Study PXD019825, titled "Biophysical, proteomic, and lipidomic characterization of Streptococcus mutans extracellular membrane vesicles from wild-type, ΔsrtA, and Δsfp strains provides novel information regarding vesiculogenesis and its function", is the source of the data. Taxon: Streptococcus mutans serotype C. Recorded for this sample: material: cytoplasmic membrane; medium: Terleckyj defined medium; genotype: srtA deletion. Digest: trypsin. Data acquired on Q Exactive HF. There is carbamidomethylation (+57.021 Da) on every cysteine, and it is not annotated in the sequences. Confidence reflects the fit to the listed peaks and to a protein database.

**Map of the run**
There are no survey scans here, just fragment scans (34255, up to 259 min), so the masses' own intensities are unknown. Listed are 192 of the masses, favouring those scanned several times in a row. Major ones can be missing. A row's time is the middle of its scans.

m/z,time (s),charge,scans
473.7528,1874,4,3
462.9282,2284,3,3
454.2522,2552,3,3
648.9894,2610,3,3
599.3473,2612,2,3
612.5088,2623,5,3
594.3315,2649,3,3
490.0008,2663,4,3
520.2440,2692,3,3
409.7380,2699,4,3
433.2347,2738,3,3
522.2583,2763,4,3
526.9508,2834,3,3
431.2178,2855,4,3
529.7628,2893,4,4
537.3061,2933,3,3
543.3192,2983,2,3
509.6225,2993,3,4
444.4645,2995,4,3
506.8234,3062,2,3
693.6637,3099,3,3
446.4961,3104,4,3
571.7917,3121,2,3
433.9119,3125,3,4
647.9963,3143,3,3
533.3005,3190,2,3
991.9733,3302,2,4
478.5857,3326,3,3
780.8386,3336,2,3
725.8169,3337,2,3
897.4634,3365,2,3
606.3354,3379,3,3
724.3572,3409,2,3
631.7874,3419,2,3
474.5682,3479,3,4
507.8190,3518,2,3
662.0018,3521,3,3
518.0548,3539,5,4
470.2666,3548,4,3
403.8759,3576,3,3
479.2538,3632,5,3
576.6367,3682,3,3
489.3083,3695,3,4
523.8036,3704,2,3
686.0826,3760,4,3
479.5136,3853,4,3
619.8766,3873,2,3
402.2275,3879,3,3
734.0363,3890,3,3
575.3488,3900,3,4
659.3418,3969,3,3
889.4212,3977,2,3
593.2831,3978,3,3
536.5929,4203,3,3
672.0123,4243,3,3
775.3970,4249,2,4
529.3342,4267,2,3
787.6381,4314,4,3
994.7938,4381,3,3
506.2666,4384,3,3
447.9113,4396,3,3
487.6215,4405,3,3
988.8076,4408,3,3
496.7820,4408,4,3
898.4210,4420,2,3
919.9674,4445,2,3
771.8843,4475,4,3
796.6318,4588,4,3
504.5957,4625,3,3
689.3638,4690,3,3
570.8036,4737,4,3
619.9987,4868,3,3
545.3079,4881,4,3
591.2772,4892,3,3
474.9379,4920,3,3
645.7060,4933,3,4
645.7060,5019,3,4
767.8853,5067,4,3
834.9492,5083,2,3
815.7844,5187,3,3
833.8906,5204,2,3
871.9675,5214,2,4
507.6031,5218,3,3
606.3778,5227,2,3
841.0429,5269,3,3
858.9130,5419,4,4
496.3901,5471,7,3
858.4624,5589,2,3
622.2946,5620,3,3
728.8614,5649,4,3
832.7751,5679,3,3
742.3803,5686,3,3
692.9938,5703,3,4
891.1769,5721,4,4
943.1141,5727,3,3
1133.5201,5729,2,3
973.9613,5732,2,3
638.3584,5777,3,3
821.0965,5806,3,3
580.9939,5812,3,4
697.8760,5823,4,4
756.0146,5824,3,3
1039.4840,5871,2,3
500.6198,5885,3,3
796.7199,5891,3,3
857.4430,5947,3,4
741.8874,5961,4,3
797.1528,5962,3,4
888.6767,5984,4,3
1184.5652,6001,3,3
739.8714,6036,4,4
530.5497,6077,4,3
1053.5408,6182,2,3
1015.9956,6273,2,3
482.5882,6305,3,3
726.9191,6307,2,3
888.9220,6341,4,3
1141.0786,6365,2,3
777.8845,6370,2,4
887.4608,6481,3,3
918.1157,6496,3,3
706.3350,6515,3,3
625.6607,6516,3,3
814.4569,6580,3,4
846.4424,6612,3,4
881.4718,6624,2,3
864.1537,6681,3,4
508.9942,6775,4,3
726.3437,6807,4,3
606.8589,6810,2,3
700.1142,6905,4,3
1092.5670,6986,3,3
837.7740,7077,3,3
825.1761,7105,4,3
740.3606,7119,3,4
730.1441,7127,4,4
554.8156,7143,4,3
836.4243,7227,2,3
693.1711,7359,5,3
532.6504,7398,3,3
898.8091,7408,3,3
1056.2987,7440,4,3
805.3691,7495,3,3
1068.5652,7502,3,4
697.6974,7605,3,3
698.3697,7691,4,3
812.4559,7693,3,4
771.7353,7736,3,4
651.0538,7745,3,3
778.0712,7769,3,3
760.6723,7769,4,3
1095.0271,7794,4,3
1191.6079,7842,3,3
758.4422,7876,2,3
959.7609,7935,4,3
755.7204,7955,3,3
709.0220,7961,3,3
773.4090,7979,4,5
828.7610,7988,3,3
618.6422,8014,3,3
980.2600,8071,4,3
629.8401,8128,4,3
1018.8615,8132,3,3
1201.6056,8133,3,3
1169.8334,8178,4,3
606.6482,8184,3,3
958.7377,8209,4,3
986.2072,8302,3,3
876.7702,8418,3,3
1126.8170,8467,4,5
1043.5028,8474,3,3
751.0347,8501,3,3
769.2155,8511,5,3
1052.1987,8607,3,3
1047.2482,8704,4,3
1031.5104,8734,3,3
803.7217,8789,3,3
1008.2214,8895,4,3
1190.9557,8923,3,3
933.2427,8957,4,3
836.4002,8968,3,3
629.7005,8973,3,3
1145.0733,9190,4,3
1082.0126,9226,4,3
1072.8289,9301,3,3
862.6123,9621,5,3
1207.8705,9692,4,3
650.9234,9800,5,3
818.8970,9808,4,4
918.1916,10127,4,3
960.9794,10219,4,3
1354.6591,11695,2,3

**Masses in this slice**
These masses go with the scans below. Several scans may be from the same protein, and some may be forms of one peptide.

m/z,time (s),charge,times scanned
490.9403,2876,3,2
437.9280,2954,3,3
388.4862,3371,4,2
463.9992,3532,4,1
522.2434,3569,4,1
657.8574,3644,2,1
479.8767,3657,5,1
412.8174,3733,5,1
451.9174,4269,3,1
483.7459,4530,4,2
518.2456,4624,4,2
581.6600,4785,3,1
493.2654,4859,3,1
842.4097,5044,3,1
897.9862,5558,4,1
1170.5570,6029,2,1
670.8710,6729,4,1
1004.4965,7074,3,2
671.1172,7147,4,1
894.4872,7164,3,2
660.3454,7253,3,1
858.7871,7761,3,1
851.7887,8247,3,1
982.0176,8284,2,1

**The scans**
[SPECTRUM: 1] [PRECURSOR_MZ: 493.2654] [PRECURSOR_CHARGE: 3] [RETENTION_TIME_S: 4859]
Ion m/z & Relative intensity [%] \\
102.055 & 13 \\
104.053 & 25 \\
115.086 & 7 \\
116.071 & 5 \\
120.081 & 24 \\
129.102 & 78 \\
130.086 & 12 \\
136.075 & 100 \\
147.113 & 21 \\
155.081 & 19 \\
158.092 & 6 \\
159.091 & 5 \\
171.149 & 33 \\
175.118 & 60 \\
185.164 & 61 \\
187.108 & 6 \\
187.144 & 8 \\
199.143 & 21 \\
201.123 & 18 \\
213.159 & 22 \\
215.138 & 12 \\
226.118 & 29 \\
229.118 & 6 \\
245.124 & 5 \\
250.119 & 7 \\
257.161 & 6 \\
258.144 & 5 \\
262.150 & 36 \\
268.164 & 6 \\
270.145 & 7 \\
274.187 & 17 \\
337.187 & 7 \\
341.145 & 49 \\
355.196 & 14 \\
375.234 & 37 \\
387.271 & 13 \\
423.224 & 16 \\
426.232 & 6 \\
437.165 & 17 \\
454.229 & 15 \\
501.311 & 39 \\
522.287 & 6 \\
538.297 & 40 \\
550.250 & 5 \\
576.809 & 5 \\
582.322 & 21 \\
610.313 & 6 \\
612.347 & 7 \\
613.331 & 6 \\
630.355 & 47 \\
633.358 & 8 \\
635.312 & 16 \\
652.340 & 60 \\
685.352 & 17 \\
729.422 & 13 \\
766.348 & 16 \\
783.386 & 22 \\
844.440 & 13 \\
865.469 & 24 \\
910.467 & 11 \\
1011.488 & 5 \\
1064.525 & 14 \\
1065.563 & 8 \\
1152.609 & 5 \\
Fragment ions: 175.118 y1 +R, 262.150 y2 +S, 375.234 y3 +I, 538.297 y4 +Y, 652.340 y5 +N, 783.386 y6 +M, 1011.488 y8 +DI, 582.322 b5, 158.092 y1-NH3, 245.124 y2-NH3, 635.312 y5-NH3, 766.348 y6-NH3, 341.145 int(PQD), 454.229 int(PQDI), 104.053 imm(M), 136.075 imm(Y)
Putative IDs:
1. IKPQDIMNYISR - firm, 99%
Looks chimeric with: VVLTGYDVENIVR [z=3] - 199.143 b2, 274.187 y2, 387.271 y3, 501.311 y4, 630.355 y5, 633.358 b6, 729.422 y6

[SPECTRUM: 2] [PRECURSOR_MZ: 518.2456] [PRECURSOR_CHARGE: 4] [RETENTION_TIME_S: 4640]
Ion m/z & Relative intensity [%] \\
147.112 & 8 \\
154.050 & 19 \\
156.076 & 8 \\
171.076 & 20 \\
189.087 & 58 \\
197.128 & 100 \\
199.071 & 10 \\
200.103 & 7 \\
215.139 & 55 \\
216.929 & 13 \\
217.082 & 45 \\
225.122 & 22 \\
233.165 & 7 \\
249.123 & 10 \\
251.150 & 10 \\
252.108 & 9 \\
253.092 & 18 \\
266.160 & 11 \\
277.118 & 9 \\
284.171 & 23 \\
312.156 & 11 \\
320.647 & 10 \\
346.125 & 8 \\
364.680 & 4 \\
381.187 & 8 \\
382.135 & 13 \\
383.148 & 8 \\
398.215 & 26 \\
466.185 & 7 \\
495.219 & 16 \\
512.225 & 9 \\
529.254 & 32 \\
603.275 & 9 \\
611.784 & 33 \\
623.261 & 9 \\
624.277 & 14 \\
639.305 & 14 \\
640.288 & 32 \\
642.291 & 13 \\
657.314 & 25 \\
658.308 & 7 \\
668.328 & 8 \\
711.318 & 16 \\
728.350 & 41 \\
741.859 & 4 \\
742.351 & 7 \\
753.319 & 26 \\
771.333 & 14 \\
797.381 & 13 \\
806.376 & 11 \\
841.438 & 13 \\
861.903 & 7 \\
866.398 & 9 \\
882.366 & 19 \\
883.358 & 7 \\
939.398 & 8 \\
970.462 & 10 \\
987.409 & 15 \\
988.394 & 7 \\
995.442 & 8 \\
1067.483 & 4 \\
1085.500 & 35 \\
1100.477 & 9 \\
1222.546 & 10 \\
Fragment ions: 147.112 y1 +K, 284.171 y2 +H, 398.215 y3 +N, 529.254 y4 +M, 657.314 y5 +Q, 728.350 y6 +A, 364.680 y6++, 841.438 y7 +L, 970.462 y8 +E, 1085.500 y9 +D, 1222.546 y10 +H, 611.784 y10++, 668.328 y11++ +I, 741.859 y12++ +F, 806.376 y13++ +E, 1100.477 b9, 266.160 y2-H2O, 381.187 y3-NH3, 512.225 y4-NH3, 640.288 y5-NH3, 320.647 y5-NH3++, 711.318 y6-NH3, 1067.483 y9-H2O, 603.275 y10-NH3++, 797.381 y13-H2O++, 861.903 y14-H2O++, 225.122 b2-H2O, 312.156 b3-H2O, 215.139 a2, 189.087 int(SE-CO), 199.071 int(SE-H2O), 200.103 int(AQ), 217.082 int(SE), 249.123 int(EF-CO), 251.150 int(IH), 252.108 int(NH), 253.092 int(HD), 277.118 int(EF), 346.125 int(SEE), 382.135 int(HDE), 383.148 int(MNH), 495.219 int(IHDE)
Putative IDs:
1. ELSEEFIHDELAQMNHK - firm, 99%

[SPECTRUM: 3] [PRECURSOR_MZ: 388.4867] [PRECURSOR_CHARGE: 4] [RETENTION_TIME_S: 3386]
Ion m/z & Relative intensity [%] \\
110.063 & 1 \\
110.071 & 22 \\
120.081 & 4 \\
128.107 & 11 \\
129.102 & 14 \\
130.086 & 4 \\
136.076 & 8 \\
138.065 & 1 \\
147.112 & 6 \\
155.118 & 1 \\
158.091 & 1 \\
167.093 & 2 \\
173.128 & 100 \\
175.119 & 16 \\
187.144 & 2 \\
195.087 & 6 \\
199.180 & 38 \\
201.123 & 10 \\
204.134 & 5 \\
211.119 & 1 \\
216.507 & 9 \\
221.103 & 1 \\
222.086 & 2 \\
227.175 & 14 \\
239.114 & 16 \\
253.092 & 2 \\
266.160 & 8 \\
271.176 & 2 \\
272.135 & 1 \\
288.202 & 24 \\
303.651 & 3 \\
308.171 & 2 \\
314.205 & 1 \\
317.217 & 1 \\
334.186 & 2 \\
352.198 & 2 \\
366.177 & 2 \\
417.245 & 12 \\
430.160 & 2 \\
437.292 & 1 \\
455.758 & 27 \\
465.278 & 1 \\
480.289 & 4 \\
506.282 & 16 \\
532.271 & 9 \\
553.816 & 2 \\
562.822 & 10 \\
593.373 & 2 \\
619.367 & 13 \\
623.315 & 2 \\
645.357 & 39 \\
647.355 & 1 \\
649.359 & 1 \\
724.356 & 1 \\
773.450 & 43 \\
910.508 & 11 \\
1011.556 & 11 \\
Fragment ions: 175.119 y1 +R, 288.202 y2 +I, 417.245 y3 +E, 532.271 y4 +D, 645.357 y5 +L, 773.450 y6 +K, 910.508 y7 +H, 455.758 y7++, 1011.556 y8 +T, 506.282 y8++, 562.822 y9++ +I, 619.367 y10++ +L, 201.123 b2 +SI, 314.205 b3 +I, 158.091 y1-NH3, 271.176 y2-NH3, 553.816 y9-H2O++, 173.128 a2, 199.180 int(II-CO), 211.119 int(TH-CO), 221.103 int(TH-H2O), 227.175 int(II), 239.114 int(TH), 266.160 int(HK), 334.186 int(ITH-H2O), 352.198 int(ITH), 465.278 int(LITH), 480.289 int(ITHK), 110.071 imm(H)
Putative IDs:
1. SIILITHKLDEIR - firm, 99%

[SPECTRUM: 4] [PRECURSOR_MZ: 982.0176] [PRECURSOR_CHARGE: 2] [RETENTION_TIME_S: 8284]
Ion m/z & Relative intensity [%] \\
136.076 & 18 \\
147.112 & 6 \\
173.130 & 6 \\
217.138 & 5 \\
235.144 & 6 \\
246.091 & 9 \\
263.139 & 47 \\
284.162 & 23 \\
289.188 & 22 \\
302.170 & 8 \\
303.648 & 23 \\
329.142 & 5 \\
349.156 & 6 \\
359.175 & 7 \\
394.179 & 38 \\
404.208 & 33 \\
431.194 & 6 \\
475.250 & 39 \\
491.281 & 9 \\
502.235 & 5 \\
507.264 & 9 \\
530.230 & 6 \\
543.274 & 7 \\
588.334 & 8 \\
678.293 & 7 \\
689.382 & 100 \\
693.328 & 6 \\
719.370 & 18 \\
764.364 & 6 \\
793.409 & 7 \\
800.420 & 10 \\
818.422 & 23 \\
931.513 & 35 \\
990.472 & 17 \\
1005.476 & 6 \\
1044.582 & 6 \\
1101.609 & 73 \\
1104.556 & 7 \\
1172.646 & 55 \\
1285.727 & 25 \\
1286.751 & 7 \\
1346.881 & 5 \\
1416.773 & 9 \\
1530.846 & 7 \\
Fragment ions: 147.112 y1 +K, 491.281 y5, 689.382 y7 +PT, 818.422 y8 +E, 931.513 y9 +L, 1044.582 y10 +L, 1101.609 y11 +G, 1172.646 y12 +A, 1285.727 y13 +L, 1416.773 y14 +M, 302.170 b3 +STL, 678.293 b6 +MNM, 800.420 y8-H2O, 284.162 b3-H2O, 530.230 b5-NH3, 246.091 int(MN), 359.175 int(LMN), 543.274 int(PTSGSI)
Putative IDs:
1. STLMNMLAGLLEPTSGSIK - firm, 99%

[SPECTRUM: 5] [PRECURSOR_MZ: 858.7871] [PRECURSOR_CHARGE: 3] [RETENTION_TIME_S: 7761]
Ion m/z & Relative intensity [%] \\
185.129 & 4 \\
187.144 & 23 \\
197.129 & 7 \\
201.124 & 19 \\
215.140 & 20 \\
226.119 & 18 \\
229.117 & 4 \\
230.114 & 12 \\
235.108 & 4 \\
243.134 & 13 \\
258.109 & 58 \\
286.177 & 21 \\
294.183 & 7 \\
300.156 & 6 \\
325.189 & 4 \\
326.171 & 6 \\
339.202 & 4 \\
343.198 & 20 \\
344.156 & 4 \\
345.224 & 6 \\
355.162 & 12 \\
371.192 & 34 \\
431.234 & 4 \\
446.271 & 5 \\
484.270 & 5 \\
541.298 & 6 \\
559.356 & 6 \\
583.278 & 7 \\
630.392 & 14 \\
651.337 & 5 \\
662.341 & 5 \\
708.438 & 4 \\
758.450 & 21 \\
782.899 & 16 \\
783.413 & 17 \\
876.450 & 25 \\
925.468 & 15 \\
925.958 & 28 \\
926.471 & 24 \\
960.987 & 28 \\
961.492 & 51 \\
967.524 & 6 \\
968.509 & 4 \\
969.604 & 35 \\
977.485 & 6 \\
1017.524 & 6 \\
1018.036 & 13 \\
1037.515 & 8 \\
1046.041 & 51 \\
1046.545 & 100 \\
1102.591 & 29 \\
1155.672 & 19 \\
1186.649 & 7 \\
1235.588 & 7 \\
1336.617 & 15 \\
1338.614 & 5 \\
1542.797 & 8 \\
Fragment ions: 345.224 y3 +GLR, 446.271 y4 +T, 559.356 y5 +I, 630.392 y6 +A, 758.450 y7 +Q, 782.899 y15++, 925.468 y18++ +GID, 960.987 y19++ +A, 1017.524 y20++ +I, 1046.041 y21++ +G, 1102.591 y22++ +I, 258.109 b3 +AGE, 371.192 b4 +I, 484.270 b5 +I, 541.298 b6 +G, 230.114 a3, 343.198 a4, 286.177 int(AIT), 300.156 int(GEI), 961.492 y19++ 13C, 1046.545 y21++ 13C
Putative IDs:
1. AGEIIGIAGIDGNGQSELVQAITGLR plus a sodium ion in place of a proton (+21.982 Da), site not determined - tentative, 40%
2. other - tentative, 60%

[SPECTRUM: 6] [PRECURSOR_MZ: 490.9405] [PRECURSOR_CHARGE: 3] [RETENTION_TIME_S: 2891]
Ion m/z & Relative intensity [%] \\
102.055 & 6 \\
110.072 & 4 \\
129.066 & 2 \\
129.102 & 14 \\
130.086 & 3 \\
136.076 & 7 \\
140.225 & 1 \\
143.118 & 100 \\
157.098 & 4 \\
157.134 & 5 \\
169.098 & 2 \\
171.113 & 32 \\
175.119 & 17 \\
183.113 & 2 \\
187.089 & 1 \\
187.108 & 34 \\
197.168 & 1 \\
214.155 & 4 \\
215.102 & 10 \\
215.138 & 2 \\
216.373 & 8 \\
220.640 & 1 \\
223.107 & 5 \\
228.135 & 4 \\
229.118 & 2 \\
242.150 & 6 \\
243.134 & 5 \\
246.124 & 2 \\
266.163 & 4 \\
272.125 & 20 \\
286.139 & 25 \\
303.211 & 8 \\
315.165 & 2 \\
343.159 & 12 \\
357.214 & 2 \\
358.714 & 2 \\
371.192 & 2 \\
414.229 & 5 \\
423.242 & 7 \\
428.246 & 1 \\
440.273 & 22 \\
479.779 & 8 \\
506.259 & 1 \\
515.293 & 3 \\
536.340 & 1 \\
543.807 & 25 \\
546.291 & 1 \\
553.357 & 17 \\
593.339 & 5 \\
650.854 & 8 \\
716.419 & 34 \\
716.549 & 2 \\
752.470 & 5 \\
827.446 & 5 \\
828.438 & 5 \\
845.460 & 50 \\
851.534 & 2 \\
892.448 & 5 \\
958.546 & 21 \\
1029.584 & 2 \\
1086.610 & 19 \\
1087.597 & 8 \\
Fragment ions: 175.119 y1 +R, 303.211 y2 +K, 440.273 y3 +H, 220.640 y3++, 553.357 y4 +I, 716.419 y5 +Y, 358.714 y5++, 845.460 y6 +E, 958.546 y7 +I, 479.779 y7++, 1029.584 y8 +A, 515.293 y8++, 1086.610 y9 +G, 543.807 y9++, 593.339 y10++ +V, 650.854 y11++ +D, 171.113 b2 +GL, 286.139 b3 +D, 827.446 y6-H2O, 828.438 y6-NH3, 414.229 y6-H2O++, 143.118 a2, 129.066 int(GA), 129.102 int(VG-CO), 157.098 int(VG), 187.108 int(DV-CO), 215.102 int(DV), 215.138 int(IE-CO), 228.135 int(VGA), 229.118 int(LD), 242.150 int(GAI), 243.134 int(IE), 266.163 int(HK), 272.125 int(DVG), 343.159 int(DVGA), 371.192 int(GAIE), 102.055 imm(E), 110.072 imm(H), 136.076 imm(Y)
Putative IDs:
1. GLDVGAIEYIHKR - firm, 99%

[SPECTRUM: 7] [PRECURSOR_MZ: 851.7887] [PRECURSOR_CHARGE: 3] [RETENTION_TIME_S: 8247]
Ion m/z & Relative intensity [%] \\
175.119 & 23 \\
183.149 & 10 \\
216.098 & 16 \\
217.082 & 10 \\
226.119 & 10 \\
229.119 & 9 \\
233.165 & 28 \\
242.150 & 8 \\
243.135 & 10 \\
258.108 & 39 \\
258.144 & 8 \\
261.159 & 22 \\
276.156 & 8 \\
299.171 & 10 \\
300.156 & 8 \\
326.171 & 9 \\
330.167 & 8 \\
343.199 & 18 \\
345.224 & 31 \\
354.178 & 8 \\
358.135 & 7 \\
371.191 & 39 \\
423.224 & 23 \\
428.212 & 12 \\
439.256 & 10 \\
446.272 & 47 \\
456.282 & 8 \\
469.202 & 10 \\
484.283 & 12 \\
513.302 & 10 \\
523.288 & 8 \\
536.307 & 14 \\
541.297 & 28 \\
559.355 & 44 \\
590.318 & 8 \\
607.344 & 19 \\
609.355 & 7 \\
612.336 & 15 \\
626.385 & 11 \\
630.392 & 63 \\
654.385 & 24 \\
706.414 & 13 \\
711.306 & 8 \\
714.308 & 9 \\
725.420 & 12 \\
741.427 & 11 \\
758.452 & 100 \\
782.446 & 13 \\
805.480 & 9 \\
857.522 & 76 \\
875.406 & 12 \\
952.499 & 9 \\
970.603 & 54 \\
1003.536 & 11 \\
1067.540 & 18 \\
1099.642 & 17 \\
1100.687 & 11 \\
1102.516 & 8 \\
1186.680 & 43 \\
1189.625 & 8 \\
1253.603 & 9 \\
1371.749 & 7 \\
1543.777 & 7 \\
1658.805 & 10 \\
Fragment ions: 175.119 y1 +R, 345.224 y3 +GL, 446.272 y4 +T, 559.355 y5 +I, 630.392 y6 +A, 758.452 y7 +Q, 857.522 y8 +V, 970.603 y9 +L, 1099.642 y10 +E, 1186.680 y11 +S, 1371.749 y13 +GQ, 258.108 b3 +AGE, 371.191 b4 +I, 484.283 b5 +I, 541.297 b6 +G, 654.385 b7 +I, 725.420 b8 +A, 782.446 b9 +G, 741.427 y7-NH3, 523.288 b6-H2O, 343.199 a4, 456.282 a5, 513.302 a6, 626.385 a7, 216.098 int(QS), 217.082 int(SE), 229.119 int(ID), 242.150 int(GIA), 243.135 int(EI), 299.171 int(VQA), 300.156 int(GEI), 330.167 int(SEL), 358.135 int(GN[Deamidated]GQ)
Putative IDs:
1. AGEIIGIAGIDGN[Deamidated]GQSELVQAITGLR - good, 85%
2. other - speculative, 15%

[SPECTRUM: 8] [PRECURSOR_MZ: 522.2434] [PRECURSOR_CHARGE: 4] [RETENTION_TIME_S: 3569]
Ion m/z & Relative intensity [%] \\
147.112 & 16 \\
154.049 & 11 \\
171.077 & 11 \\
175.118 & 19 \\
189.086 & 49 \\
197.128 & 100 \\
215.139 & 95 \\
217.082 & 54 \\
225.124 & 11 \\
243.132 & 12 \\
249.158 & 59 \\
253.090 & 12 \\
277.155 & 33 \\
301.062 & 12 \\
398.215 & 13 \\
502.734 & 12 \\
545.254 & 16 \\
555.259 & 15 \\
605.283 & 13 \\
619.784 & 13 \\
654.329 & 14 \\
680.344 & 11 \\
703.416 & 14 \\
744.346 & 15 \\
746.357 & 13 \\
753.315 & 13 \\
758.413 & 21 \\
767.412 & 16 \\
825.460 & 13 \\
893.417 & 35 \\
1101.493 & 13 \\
Relative to scan 2, the neutral mass is about 15.99 Da heavier. The peaks in common include scan 2's y1 and y3. Shifted by that mass, divided by the ion's charge: that scan's y4 to 545.254, y6 to 744.346, y9 to 1101.493, y10++ to 619.784.
Fragment ions: 147.112 y1 +K, 398.215 y3 +NH, 545.254 y4 +M[Oxidation], 744.346 y6 +AQ, 1101.493 y9 +DEL, 619.784 y10++ +H, 243.132 b2 +EL, 680.344 y6-CH4SO, 225.124 b2-H2O, 215.139 a2
Putative IDs:
1. ELSEEFIHDELAQM[Oxidation]NHK - good, 90%

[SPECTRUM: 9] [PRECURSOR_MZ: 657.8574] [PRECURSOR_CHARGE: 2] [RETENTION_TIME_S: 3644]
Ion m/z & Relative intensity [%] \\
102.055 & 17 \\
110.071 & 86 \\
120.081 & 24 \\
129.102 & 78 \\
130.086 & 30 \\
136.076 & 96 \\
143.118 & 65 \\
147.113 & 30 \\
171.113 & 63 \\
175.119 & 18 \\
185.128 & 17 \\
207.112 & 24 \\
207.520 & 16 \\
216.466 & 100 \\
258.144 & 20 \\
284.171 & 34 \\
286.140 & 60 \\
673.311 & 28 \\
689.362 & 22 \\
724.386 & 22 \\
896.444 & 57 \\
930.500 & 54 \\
Compared with scan 6, the neutral mass is about 156.10 Da lighter. The peaks in common include that scan's b2 and b3. Shifted by that mass: that scan's y2 to 147.113 (y1 here), y3 to 284.171 (y2 here), y6 to 689.362 (y5 here), y9 to 930.500 (y8 here).
Fragment ions: 147.113 y1 +K, 284.171 y2 +H, 689.362 y5 +EYI, 930.500 y8 +GAI, 171.113 b2 +GL, 286.140 b3 +D, 129.102 y1-H2O, 130.086 y1-NH3, 143.118 a2, 258.144 a3, 185.128 int(AI), 102.055 imm(E), 110.071 imm(H), 136.076 imm(Y)
Putative IDs:
1. GLDVGAIEYIHK - firm, 99%

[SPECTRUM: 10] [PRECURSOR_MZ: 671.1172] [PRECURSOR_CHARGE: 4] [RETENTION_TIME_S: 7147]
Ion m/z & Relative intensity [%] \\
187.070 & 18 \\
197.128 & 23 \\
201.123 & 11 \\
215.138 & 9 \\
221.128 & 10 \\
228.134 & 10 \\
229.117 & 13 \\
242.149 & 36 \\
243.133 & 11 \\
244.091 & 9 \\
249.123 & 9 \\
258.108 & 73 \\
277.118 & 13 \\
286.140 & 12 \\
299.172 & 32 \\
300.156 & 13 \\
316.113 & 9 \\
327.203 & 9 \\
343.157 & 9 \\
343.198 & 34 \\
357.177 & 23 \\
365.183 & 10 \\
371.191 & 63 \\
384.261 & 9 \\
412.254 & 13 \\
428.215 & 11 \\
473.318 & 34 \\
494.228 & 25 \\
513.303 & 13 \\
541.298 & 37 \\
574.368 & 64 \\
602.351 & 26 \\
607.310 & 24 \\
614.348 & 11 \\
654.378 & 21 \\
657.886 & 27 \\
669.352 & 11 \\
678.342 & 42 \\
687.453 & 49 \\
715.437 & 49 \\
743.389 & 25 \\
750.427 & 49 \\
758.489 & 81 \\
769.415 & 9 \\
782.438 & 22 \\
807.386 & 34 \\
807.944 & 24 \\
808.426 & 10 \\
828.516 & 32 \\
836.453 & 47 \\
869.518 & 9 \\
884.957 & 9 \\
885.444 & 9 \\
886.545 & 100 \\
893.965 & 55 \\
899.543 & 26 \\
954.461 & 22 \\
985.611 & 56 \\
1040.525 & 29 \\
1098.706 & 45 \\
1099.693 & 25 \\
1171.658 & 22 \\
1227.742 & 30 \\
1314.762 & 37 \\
Compared with scan 7, the neutral mass is about 128.10 Da heavier. Recurring here: that scan's b3, b4, b6, b7 and b9. Shifted by that mass: scan 7's y3 to 473.318 (y4 here), y4 to 574.368 (y5 here), y5 to 687.453 (y6 here), y6 to 758.489 (y7 here), y7 to 886.545 (y8 here).
Fragment ions: 473.318 y4, 574.368 y5 +T, 687.453 y6 +I, 758.489 y7 +A, 886.545 y8 +Q, 985.611 y9 +V, 1098.706 y10 +L, 1227.742 y11 +E, 1314.762 y12 +S, 657.886 y12++, 750.427 y14++ +GQ, 807.944 y15++ +N[Deamidated], 836.453 y16++ +G, 893.965 y17++ +D, 258.108 b3 +AGE, 371.191 b4 +I, 541.298 b6 +IG, 654.378 b7 +I, 782.438 b9 +AG, 869.518 y8-NH3, 884.957 y17-H2O++, 885.444 y17-NH3++, 343.198 a4, 513.303 a6, 187.070 int(GE), 197.128 int(IT-H2O), 201.123 int(ID-CO), 215.138 int(IT), 228.134 int(VQ), 229.117 int(ID), 242.149 int(GIA), 243.133 int(EI), 286.140 int(GID), 299.172 int(VQA), 300.156 int(GEI), 357.177 int(AGID), 412.254 int(LVQA)
Putative IDs:
1. AGEIIGIAGIDGN[Deamidated]GQSELVQAITGLRK - firm, 99%

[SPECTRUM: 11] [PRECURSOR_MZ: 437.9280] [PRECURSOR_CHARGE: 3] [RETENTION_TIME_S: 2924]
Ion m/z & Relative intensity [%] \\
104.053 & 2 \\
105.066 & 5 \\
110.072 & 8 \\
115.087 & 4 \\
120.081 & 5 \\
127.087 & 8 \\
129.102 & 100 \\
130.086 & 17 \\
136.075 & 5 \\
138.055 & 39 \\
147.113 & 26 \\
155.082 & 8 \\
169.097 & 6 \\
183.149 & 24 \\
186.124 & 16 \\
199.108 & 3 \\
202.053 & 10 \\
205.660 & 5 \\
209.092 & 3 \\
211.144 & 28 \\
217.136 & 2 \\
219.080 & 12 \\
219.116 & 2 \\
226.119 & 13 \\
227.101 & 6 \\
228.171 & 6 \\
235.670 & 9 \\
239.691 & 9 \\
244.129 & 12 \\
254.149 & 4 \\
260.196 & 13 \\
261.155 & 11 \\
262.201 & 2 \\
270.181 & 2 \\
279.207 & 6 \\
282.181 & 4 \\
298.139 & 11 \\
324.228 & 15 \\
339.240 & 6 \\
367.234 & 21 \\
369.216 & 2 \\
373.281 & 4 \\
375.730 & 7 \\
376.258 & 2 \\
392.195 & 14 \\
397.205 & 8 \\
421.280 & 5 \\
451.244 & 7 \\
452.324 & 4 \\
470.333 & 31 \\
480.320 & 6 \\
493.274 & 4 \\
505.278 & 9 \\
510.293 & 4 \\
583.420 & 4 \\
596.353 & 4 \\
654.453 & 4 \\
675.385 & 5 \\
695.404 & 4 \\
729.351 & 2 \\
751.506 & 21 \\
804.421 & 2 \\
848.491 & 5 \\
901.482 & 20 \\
Fragment ions: 147.113 y1 +K, 260.196 y2 +L, 373.281 y3 +L, 470.333 y4 +P, 235.670 y4++, 583.420 y5 +L, 654.453 y6 +A, 751.506 y7 +P, 376.258 y7++, 219.080 b2 +AM[Oxidation], 729.351 b7, 129.102 y1-H2O, 130.086 y1-NH3, 452.324 y4-H2O, 155.082 b2-CH4SO, 254.149 b3-CH4SO, 282.181 int(PAL), 324.228 int(LPL), 104.053 imm(M)
Putative IDs:
1. AM[Oxidation]VDKPALPLLK - firm, 99%

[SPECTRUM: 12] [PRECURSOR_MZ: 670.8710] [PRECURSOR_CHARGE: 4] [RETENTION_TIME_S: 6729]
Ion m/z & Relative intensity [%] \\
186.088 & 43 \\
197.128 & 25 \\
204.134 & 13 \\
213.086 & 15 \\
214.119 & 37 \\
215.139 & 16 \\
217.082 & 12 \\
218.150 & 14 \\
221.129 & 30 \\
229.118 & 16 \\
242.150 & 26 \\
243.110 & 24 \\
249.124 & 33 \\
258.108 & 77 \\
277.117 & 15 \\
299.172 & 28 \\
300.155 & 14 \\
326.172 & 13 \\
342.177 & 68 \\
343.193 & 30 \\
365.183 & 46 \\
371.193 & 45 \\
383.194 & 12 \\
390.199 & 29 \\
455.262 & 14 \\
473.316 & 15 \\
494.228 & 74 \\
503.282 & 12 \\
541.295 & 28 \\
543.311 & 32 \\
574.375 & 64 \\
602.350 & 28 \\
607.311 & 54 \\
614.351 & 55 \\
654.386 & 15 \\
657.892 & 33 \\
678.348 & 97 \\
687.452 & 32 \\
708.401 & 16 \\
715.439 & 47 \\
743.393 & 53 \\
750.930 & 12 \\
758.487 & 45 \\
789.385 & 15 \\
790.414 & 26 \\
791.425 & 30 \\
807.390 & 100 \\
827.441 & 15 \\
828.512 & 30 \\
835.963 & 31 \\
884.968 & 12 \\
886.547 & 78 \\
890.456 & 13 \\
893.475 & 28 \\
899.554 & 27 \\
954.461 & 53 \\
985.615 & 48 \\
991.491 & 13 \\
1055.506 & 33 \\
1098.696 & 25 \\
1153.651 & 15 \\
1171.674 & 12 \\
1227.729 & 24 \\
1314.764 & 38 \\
Compared with scan 10, this peptide measures about 0.98 Da lighter. The peaks in common include that scan's y6, y7, y8, y9, y10, y11, y12 and y12++. Moved by the same mass, divided by the ion's charge: scan 10's y16++ to 835.963, y17++ to 893.475.
Fragment ions: 473.316 y4, 574.375 y5 +T, 687.452 y6 +I, 758.487 y7 +A, 886.547 y8 +Q, 985.615 y9 +V, 1098.696 y10 +L, 1227.729 y11 +E, 1314.764 y12 +S, 657.892 y12++, 835.963 y16++, 893.475 y17++ +D, 258.108 b3 +AGE, 371.193 b4 +I, 541.295 b6 +IG, 654.386 b7 +I, 827.441 y16-NH3++, 884.968 y17-NH3++, 242.150 int(GIA), 299.172 int(VQA), 300.155 int(GEI)
Putative IDs:
1. AGEIIGIAGIDGNGQSELVQAITGLRK - firm, 99%

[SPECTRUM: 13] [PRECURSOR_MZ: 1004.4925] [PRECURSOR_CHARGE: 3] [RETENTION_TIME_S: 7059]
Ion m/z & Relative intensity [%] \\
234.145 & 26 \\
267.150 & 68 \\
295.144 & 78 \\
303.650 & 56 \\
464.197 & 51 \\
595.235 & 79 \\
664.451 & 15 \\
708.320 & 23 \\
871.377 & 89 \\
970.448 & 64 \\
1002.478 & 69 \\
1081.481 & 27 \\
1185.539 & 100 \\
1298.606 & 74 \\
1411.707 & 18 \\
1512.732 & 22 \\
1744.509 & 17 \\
Fragment ions: 234.145 y2 +SK, 464.197 y4 +DD, 595.235 y5 +M, 708.320 y6 +I, 871.377 y7 +Y, 970.448 y8 +V, 1185.539 y10 +SQ, 1411.707 y12 +LL, 295.144 b2 +FF, 1081.481 y9-NH3, 267.150 a2
Putative IDs:
1. FFLDNTKVDQQYTLLSQVYIMDDSK - good, 90%

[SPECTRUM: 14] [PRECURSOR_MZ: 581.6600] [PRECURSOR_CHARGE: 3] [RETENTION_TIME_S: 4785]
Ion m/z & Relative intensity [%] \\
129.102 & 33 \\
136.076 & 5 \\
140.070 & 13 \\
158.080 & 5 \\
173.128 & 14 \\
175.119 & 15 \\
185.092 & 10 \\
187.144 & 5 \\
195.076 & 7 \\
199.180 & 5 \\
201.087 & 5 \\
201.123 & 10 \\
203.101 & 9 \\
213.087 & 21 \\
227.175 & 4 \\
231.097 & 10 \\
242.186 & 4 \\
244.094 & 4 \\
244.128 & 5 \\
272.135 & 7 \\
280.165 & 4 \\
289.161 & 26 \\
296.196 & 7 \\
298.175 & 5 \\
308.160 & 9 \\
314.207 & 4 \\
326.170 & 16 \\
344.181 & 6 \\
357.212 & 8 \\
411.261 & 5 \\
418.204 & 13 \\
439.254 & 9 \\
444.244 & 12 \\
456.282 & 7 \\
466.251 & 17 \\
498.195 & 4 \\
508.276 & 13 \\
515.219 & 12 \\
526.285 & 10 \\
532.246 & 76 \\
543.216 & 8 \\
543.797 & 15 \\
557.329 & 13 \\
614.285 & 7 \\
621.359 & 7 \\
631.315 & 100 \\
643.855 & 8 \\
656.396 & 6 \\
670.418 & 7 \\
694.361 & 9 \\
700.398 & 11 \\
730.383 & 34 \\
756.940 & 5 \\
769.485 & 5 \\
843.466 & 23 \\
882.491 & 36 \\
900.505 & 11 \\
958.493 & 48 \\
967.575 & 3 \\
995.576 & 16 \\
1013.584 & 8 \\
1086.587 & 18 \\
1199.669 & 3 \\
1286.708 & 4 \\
Fragment ions: 175.119 y1 +R, 289.161 y2 +N, 418.204 y3 +E, 532.246 y4 +N, 631.315 y5 +V, 730.383 y6 +V, 843.466 y7 +L, 958.493 y8 +D, 1086.587 y9 +K, 543.797 y9++, 1199.669 y10 +I, 1286.708 y11 +S, 643.855 y11++, 700.398 y12++ +L, 756.940 y13++ +I, 231.097 b2 +ET, 344.181 b3 +I, 900.505 b8, 1013.584 b9 +L, 272.135 y2-NH3, 515.219 y4-NH3, 614.285 y5-NH3, 213.087 b2-H2O, 326.170 b3-H2O, 439.254 b4-H2O, 526.285 b5-H2O, 882.491 b8-H2O, 995.576 b9-H2O, 203.101 a2, 173.128 int(LS-CO), 199.180 int(IL-CO), 201.123 int(LS), 227.175 int(IL), 242.186 int(IK), 244.094 int(NE), 244.128 int(KD), 296.196 int(ILS-H2O), 314.207 int(ILS), 357.212 int(IKD), 444.244 int(SIKD), 456.282 int(KDLV)
Putative IDs:
1. ETILSIKDLVVNENR - firm, 99%

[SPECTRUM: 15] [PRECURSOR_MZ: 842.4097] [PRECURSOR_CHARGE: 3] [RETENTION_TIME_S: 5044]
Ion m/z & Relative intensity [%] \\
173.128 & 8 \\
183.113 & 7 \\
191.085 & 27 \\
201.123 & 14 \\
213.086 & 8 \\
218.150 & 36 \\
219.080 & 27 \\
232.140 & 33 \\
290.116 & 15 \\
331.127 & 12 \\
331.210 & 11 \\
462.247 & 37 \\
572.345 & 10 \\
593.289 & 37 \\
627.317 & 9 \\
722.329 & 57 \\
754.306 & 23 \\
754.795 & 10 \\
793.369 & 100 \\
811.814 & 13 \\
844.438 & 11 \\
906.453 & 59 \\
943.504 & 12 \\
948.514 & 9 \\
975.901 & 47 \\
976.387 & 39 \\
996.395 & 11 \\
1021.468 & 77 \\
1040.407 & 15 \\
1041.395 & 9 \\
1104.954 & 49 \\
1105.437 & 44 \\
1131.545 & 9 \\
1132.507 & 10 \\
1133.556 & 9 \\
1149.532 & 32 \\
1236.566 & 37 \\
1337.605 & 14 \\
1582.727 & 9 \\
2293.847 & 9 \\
Fragment ions: 232.140 y2 +GR, 331.210 y3 +V, 462.247 y4 +M, 593.289 y5 +M, 722.329 y6 +E, 793.369 y7 +A, 906.453 y8 +L, 1021.468 y9 +D, 1149.532 y10 +Q, 1236.566 y11 +S, 1337.605 y12 +T, 1582.727 y15 +SGT, 844.438 b8, 943.504 b9 +V, 1131.545 y10-H2O, 1132.507 y10-NH3, 173.128 int(SI-CO), 183.113 int(SI-H2O), 201.123 int(SI)
Putative IDs:
1. GKSIETVEVSGTTSQDLAEMMVGR - firm, 99%

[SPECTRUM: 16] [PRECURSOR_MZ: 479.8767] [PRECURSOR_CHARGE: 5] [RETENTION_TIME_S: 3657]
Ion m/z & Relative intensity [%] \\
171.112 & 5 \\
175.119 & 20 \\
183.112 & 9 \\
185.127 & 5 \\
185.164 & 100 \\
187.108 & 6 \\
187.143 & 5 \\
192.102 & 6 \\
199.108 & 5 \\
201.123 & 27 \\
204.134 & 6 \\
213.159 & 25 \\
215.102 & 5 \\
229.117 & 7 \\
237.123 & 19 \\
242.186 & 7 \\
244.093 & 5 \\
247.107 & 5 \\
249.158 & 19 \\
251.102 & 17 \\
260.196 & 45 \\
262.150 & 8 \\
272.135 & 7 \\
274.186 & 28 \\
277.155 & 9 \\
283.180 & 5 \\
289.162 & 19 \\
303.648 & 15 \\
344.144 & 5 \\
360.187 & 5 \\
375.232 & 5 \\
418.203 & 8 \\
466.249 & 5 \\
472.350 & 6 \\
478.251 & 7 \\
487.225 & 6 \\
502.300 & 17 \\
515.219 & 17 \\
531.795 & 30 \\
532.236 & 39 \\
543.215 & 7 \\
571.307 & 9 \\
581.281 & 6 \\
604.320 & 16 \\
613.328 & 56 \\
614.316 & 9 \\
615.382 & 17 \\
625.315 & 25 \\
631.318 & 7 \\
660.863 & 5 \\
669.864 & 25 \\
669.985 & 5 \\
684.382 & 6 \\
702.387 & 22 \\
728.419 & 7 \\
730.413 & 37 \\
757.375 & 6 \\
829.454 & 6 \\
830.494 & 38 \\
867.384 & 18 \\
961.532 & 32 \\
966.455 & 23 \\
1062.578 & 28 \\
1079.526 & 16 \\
Against scan 14, the neutral mass is about 652.39 Da heavier. Shared peaks include scan 14's y1, y2, y3 and y5.
Fragment ions: 175.119 y1 +R, 289.162 y2 +N, 418.203 y3 +E, 631.318 y5 +VN, 199.108 b2 +TP, 272.135 y2-NH3, 515.219 y4-NH3, 171.112 a2
Putative IDs:
1. TPTKPKETILSIKDLVVNENR - good, 90%
Looks chimeric with: VLYTMKDDLVLK [z=3] - 213.159 b2, 260.196 y2, 472.350 y4, 830.494 y7, 961.532 y8, 966.455 b8

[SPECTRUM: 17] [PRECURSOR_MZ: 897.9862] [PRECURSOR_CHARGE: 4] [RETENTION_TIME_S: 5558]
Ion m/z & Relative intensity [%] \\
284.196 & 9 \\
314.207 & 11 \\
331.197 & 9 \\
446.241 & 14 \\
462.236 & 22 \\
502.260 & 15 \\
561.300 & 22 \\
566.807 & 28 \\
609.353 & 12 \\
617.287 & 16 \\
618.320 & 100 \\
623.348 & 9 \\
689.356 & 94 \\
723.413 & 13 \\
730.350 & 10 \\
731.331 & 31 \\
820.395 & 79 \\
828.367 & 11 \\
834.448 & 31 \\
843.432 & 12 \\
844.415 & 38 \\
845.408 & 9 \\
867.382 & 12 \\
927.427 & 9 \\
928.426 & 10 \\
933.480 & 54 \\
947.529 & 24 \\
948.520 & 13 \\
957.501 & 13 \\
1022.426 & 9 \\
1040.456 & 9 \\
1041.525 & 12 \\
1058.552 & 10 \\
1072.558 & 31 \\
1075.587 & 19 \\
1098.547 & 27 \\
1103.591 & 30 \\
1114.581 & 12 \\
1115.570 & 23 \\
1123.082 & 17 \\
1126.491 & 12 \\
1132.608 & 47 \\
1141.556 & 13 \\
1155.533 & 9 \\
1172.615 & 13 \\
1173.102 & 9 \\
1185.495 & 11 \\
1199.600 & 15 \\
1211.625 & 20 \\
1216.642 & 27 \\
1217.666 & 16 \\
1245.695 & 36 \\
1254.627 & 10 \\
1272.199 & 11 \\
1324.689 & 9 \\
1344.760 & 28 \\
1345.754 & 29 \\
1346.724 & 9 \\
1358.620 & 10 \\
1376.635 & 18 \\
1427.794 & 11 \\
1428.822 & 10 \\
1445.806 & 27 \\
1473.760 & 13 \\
Fragment ions: 561.300 y5, 618.320 y6 +G, 689.356 y7 +A, 820.395 y8 +M, 933.480 y9 +L, 1103.591 y11 +GI, 1473.760 y14 +QEL, 1072.558 y20++, 1123.082 y21++ +T, 1172.615 y22++ +V, 284.196 b3 +IAV, 834.448 b8, 947.529 b9 +I, 1075.587 b10 +Q, 1132.608 b11 +G, 566.807 b11++, 1245.695 b12 +I, 623.348 b12++, 1344.760 b13 +V, 1445.806 b14 +T, 723.413 b14++, 1114.581 b11-H2O, 1115.570 b11-NH3, 1427.794 b14-H2O, 314.207 int(IVT), 1345.754 b13 13C
Putative IDs:
1. IAVIHDGQIQGIVTPETTNKQELGILMAGGSIER - good, 90%

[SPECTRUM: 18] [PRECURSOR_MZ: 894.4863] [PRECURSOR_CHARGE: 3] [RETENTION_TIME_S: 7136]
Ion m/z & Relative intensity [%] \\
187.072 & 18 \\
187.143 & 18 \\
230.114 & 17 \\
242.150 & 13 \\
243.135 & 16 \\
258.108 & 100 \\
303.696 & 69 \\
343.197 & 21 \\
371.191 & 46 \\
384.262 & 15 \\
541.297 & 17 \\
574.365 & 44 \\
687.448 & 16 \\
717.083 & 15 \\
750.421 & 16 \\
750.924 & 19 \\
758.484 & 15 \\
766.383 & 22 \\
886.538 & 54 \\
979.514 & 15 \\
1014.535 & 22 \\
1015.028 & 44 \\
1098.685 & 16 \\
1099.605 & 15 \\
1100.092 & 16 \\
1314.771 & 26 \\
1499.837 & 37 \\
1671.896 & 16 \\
Same neutral mass as scan 10, at another charge and at about the same time. Recurring here: scan 10's b6, y5, y6, y7, y8, y10, y12 and y14++.
Fragment ions: 574.365 y5, 687.448 y6 +I, 758.484 y7 +A, 886.538 y8 +Q, 1098.685 y10 +LV, 1314.771 y12 +SE, 1499.837 y14 +GQ, 750.421 y14++, 1671.896 y16 +GN[Deamidated], 1014.535 y20++, 258.108 b3 +AGE, 371.191 b4 +I, 541.297 b6 +IG, 230.114 a3, 343.197 a4, 187.072 int(GE), 242.150 int(GIA), 243.135 int(EI), 750.924 y14++ 13C, 1015.028 y20++ 13C
Putative IDs:
1. AGEIIGIAGIDGN[Deamidated]GQSELVQAITGLRK - good, 95%

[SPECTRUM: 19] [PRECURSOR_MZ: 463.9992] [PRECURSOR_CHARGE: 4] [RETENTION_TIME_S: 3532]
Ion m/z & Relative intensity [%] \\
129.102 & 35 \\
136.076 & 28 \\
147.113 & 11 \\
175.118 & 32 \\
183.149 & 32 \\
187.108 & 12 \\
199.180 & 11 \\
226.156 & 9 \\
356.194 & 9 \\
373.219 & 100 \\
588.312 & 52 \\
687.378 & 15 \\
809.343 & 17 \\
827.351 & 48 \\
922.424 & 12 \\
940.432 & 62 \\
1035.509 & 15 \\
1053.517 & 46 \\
Fragment ions: 175.118 y1 +R, 373.219 y3 +PT, 588.312 y5 +SQ, 687.378 y6 +V, 827.351 b7, 940.432 b8 +L, 1053.517 b9 +L, 356.194 y3-NH3, 809.343 b7-H2O, 922.424 b8-H2O, 1035.509 b9-H2O, 187.108 int(VS)
Putative IDs:
1. EVDRDPDLLIVSQPTR - good, 90%

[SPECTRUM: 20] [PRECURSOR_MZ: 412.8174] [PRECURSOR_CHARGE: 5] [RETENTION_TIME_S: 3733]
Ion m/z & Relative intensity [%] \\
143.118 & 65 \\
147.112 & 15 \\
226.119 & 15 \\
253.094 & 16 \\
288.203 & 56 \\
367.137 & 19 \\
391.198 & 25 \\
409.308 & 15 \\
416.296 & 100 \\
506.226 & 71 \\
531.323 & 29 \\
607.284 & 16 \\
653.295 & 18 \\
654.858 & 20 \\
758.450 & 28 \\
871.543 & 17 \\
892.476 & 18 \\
Fragment ions: 147.112 y1 +K, 416.296 y3 +LR, 531.323 y4 +D, 758.450 y6 +NL, 871.543 y7 +I, 654.858 y11++, 391.198 b3 +KFD, 506.226 b4 +D, 653.295 b5 +F, 253.094 int(DH), 367.137 int(NDH)
Putative IDs:
1. KFDDFVANDHINLDLRK - firm, 99%

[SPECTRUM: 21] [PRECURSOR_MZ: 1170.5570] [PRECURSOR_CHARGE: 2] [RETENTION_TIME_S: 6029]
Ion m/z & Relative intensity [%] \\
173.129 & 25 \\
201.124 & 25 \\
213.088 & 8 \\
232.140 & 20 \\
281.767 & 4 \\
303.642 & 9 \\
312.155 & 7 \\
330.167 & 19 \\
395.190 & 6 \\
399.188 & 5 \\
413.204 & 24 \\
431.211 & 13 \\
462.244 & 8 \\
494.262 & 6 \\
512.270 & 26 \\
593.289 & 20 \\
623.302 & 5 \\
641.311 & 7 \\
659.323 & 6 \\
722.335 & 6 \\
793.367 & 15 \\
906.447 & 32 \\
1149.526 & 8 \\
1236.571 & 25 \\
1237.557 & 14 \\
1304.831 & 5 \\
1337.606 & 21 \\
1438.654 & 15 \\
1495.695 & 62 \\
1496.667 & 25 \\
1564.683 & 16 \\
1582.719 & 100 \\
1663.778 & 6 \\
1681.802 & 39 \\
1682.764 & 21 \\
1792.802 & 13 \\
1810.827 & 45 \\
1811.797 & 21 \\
Against scan 15, this peptide measures about 185.11 Da lighter. The peaks in common include that scan's y5, y6, y7, y8, y10, y11, y12 and y15. Shifted by that mass: scan 15's b8 to 659.323 (b6 here).
Fragment ions: 232.140 y2 +GR, 462.244 y4 +MV, 593.289 y5 +M, 722.335 y6 +E, 793.367 y7 +A, 906.447 y8 +L, 1149.526 y10 +QD, 1236.571 y11 +S, 1337.606 y12 +T, 1438.654 y13 +T, 1495.695 y14 +G, 1582.719 y15 +S, 1681.802 y16 +V, 1810.827 y17 +E, 201.124 b2 +SI, 330.167 b3 +E, 431.211 b4 +T, 659.323 b6 +VE, 1564.683 y15-H2O, 1663.778 y16-H2O, 1792.802 y17-H2O, 312.155 b3-H2O, 413.204 b4-H2O, 512.270 b5-H2O, 641.311 b6-H2O, 173.129 a2
Putative IDs:
1. SIETVEVSGTTSQDLAEMMVGR - firm, 99%

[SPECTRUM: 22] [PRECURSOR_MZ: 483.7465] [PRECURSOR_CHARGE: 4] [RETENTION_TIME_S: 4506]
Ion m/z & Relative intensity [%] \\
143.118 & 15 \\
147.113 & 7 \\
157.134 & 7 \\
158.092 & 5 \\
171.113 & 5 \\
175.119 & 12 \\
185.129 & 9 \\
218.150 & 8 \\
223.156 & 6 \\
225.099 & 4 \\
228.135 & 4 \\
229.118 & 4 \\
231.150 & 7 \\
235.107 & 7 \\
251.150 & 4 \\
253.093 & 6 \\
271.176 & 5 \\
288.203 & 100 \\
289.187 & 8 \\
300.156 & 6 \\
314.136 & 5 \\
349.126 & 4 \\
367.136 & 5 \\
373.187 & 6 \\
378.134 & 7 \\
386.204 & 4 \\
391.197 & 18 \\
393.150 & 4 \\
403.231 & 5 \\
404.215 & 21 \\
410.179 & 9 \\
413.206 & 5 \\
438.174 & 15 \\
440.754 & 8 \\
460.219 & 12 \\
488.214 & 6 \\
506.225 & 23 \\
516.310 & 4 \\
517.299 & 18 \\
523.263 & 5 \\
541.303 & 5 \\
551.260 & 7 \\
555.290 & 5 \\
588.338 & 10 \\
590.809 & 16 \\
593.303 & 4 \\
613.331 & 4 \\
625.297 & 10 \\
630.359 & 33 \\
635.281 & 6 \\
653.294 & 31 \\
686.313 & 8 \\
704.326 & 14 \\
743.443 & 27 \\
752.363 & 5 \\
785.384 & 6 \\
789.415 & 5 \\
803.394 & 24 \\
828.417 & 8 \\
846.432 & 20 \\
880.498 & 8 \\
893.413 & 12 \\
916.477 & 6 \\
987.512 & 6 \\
Compared with scan 20, this peptide measures about 128.09 Da lighter. Recurring here: that scan's b3, b4 and b5. Moved by the same mass, divided by the ion's charge: scan 20's y3 to 288.203 (y2 here), y4 to 403.231 (y3 here), y6 to 630.359 (y5 here), y7 to 743.443 (y6 here), y11++ to 590.809 (y10++ here).
Fragment ions: 175.119 y1 +R, 288.203 y2 +L, 403.231 y3 +D, 516.310 y4 +L, 630.359 y5 +N, 743.443 y6 +I, 880.498 y7 +H, 440.754 y7++, 555.290 y9++ +ND, 590.809 y10++ +A, 391.197 b3 +KFD, 506.225 b4 +D, 653.294 b5 +F, 752.363 b6 +V, 158.092 y1-NH3, 271.176 y2-NH3, 386.204 y3-NH3, 613.331 y5-NH3, 373.187 b3-H2O, 488.214 b4-H2O, 635.281 b5-H2O, 460.219 b8-H2O++, 625.297 a5, 143.118 int(VA-CO), 171.113 int(VA), 223.156 int(HI-CO), 225.099 int(DH-CO), 228.135 int(IN), 229.118 int(LD), 251.150 int(HI), 253.093 int(DH), 367.136 int(NDH), 438.174 int(ANDH)
Putative IDs:
1. KFDDFVANDHINLDLR - firm, 99%

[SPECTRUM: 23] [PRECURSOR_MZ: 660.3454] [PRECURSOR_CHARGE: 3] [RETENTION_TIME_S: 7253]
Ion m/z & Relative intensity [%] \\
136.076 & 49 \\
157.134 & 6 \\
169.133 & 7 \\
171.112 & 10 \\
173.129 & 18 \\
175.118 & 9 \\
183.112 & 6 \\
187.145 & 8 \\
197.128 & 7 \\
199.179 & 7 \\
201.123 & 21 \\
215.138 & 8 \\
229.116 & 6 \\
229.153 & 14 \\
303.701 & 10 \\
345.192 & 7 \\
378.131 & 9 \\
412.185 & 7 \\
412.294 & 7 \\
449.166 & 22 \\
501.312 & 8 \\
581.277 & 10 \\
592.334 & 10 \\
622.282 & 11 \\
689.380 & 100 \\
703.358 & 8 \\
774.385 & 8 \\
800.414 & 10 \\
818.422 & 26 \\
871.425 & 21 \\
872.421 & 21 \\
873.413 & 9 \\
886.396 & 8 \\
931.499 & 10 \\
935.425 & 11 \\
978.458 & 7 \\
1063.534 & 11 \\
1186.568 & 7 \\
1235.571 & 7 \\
Against scan 4, the neutral mass is about 15.99 Da heavier. The peaks in common include that scan's y7, y8 and y9.
Fragment ions: 592.334 y6, 689.380 y7 +P, 345.192 y7++, 818.422 y8 +E, 931.499 y9 +L, 935.425 b9, 800.414 y8-H2O, 871.425 b9-CH4SO, 872.421 b9-CH4SO 13C
Putative IDs:
1. STLM[Oxidation]NMLAGLLEPTSGSIK - tentative, 55%
2. STLMNM[Oxidation]LAGLLEPTSGSIK - speculative, 35%
The site of the modification is ambiguous.

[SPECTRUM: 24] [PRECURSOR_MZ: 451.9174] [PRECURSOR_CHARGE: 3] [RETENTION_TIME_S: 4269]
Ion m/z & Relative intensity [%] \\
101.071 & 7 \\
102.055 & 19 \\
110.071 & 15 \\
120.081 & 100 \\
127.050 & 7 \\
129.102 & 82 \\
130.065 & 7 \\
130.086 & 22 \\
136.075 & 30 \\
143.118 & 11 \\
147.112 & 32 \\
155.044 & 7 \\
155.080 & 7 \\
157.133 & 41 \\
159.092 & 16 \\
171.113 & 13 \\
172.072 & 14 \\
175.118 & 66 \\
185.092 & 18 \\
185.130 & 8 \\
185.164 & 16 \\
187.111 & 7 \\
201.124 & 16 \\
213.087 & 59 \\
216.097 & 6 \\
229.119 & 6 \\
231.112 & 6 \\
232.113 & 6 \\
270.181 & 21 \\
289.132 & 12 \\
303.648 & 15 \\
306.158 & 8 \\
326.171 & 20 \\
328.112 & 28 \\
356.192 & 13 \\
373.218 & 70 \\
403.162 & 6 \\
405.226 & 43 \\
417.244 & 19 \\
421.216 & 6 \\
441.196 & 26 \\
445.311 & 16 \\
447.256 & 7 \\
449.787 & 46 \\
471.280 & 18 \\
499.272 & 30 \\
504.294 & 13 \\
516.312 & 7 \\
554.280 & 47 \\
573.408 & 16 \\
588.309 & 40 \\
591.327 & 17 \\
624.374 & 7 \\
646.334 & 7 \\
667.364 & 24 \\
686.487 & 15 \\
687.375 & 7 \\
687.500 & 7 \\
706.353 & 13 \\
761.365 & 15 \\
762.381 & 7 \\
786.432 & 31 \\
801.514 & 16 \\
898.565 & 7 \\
Relative to scan 19, the neutral mass is about 499.24 Da lighter. Recurring here: scan 19's y1, y3, y5 and y6. Shifted by that mass: scan 19's b7 to 328.112 (b3 here), b8 to 441.196 (b4 here), b9 to 554.280 (b5 here).
Fragment ions: 175.118 y1 +R, 373.218 y3 +PT, 187.111 y3++, 588.309 y5 +SQ, 687.375 y6 +V, 213.087 b2 +DP, 328.112 b3 +D, 441.196 b4 +L, 554.280 b5 +L, 667.364 b6 +I, 356.192 y3-NH3, 185.092 a2, 326.171 int(PDL), 101.071 imm(Q)
Putative IDs:
1. DPDLLIVSQPTR - firm, 99%
Looks chimeric with: RVGWFDSVVMR [z=3] - 306.158 y2, 405.226 y3, 499.272 b4, 504.294 y4, 591.327 y5, 706.353 y6, 761.365 b6

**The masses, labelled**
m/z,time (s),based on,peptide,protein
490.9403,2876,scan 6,GLDVGAIEYIHKR,ABC transporter ATP-binding protein (A0AAX1K4I4)
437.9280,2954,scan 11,AM[Oxidation]VDKPALPLLK,tsf
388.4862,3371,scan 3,SIILITHKLDEIR,ABC transporter ATP-binding protein (A0AAX1K4I4)
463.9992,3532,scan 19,EVDRDPDLLIVSQPTR,ABC transporter ATP-binding protein (A0AAX1K4I4)
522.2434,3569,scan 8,ELSEEFIHDELAQM[Oxidation]NHK,tsf
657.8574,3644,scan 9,GLDVGAIEYIHK,ABC transporter ATP-binding protein (A0AAX1K4I4)
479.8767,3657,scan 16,TPTKPKETILSIKDLVVNENR,a variant or close relative of ABC transporter ATP-binding protein (A0AAX1K4I4)
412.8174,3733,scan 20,KFDDFVANDHINLDLRK,ABC transporter ATP-binding protein (A0AAX1K4I4)
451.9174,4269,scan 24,DPDLLIVSQPTR,ABC transporter ATP-binding protein (A0AAX1K4I4)
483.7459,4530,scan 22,KFDDFVANDHINLDLR,ABC transporter ATP-binding protein (A0AAX1K4I4)
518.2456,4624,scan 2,ELSEEFIHDELAQMNHK,tsf
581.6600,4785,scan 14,ETILSIKDLVVNENR,ABC transporter ATP-binding protein (A0AAX1K4I4)
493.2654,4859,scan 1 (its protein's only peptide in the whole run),IKPQDIMNYISR,Glycosyltransferase family 8 protein (A0AAX1K3Z9) (rests on one peptide)
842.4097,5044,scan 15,GKSIETVEVSGTTSQDLAEMMVGR,ABC transporter ATP-binding protein (A0AAX1K4I4)
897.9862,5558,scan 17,IAVIHDGQIQGIVTPETTNKQELGILMAGGSIER,a variant or close relative of ABC transporter ATP-binding protein (A0AAX1K4I4)
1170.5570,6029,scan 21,SIETVEVSGTTSQDLAEMMVGR,ABC transporter ATP-binding protein (A0AAX1K4I4)
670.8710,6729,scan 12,AGEIIGIAGIDGNGQSELVQAITGLRK,ABC transporter ATP-binding protein (A0AAX1K4I4)
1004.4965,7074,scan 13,FFLDNTKVDQQYTLLSQVYIMDDSK,tsf
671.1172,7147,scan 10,AGEIIGIAGIDGN[Deamidated]GQSELVQAITGLRK,ABC transporter ATP-binding protein (A0AAX1K4I4)
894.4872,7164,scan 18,AGEIIGIAGIDGN[Deamidated]GQSELVQAITGLRK,ABC transporter ATP-binding protein (A0AAX1K4I4)
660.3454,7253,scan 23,STLM[Oxidation]NMLAGLLEPTSGSIK (site uncertain),ABC transporter ATP-binding protein (A0AAX1K4I4)
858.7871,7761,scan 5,AGEIIGIAGIDGNGQSELVQAITGLR + a sodium ion in place of a proton (+21.982 Da) (site open) (only a guess),"ABC transporter ATP-binding protein (A0AAX1K4I4), if the peptide is right"
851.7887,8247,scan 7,AGEIIGIAGIDGN[Deamidated]GQSELVQAITGLR,ABC transporter ATP-binding protein (A0AAX1K4I4)
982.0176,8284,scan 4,STLMNMLAGLLEPTSGSIK,ABC transporter ATP-binding protein (A0AAX1K4I4)

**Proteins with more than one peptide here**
- Scans 2, 8, 11 and 13: 3 peptides of Elongation factor Ts (tsf, Q8DS12). These scans cover residues 198-214, 223-234 and 278-302 of its 348 residues.
- Scans 3, 4, 6, 7, 9, 10, 12, 14, 15, 16, 17, 18, 19, 20, 21, 22, 23 and 24: 15 peptides of ABC transporter ATP-binding protein (IGS65_002670, A0AAX1K4I4) or of its close relatives. Scan 5 may belong here too.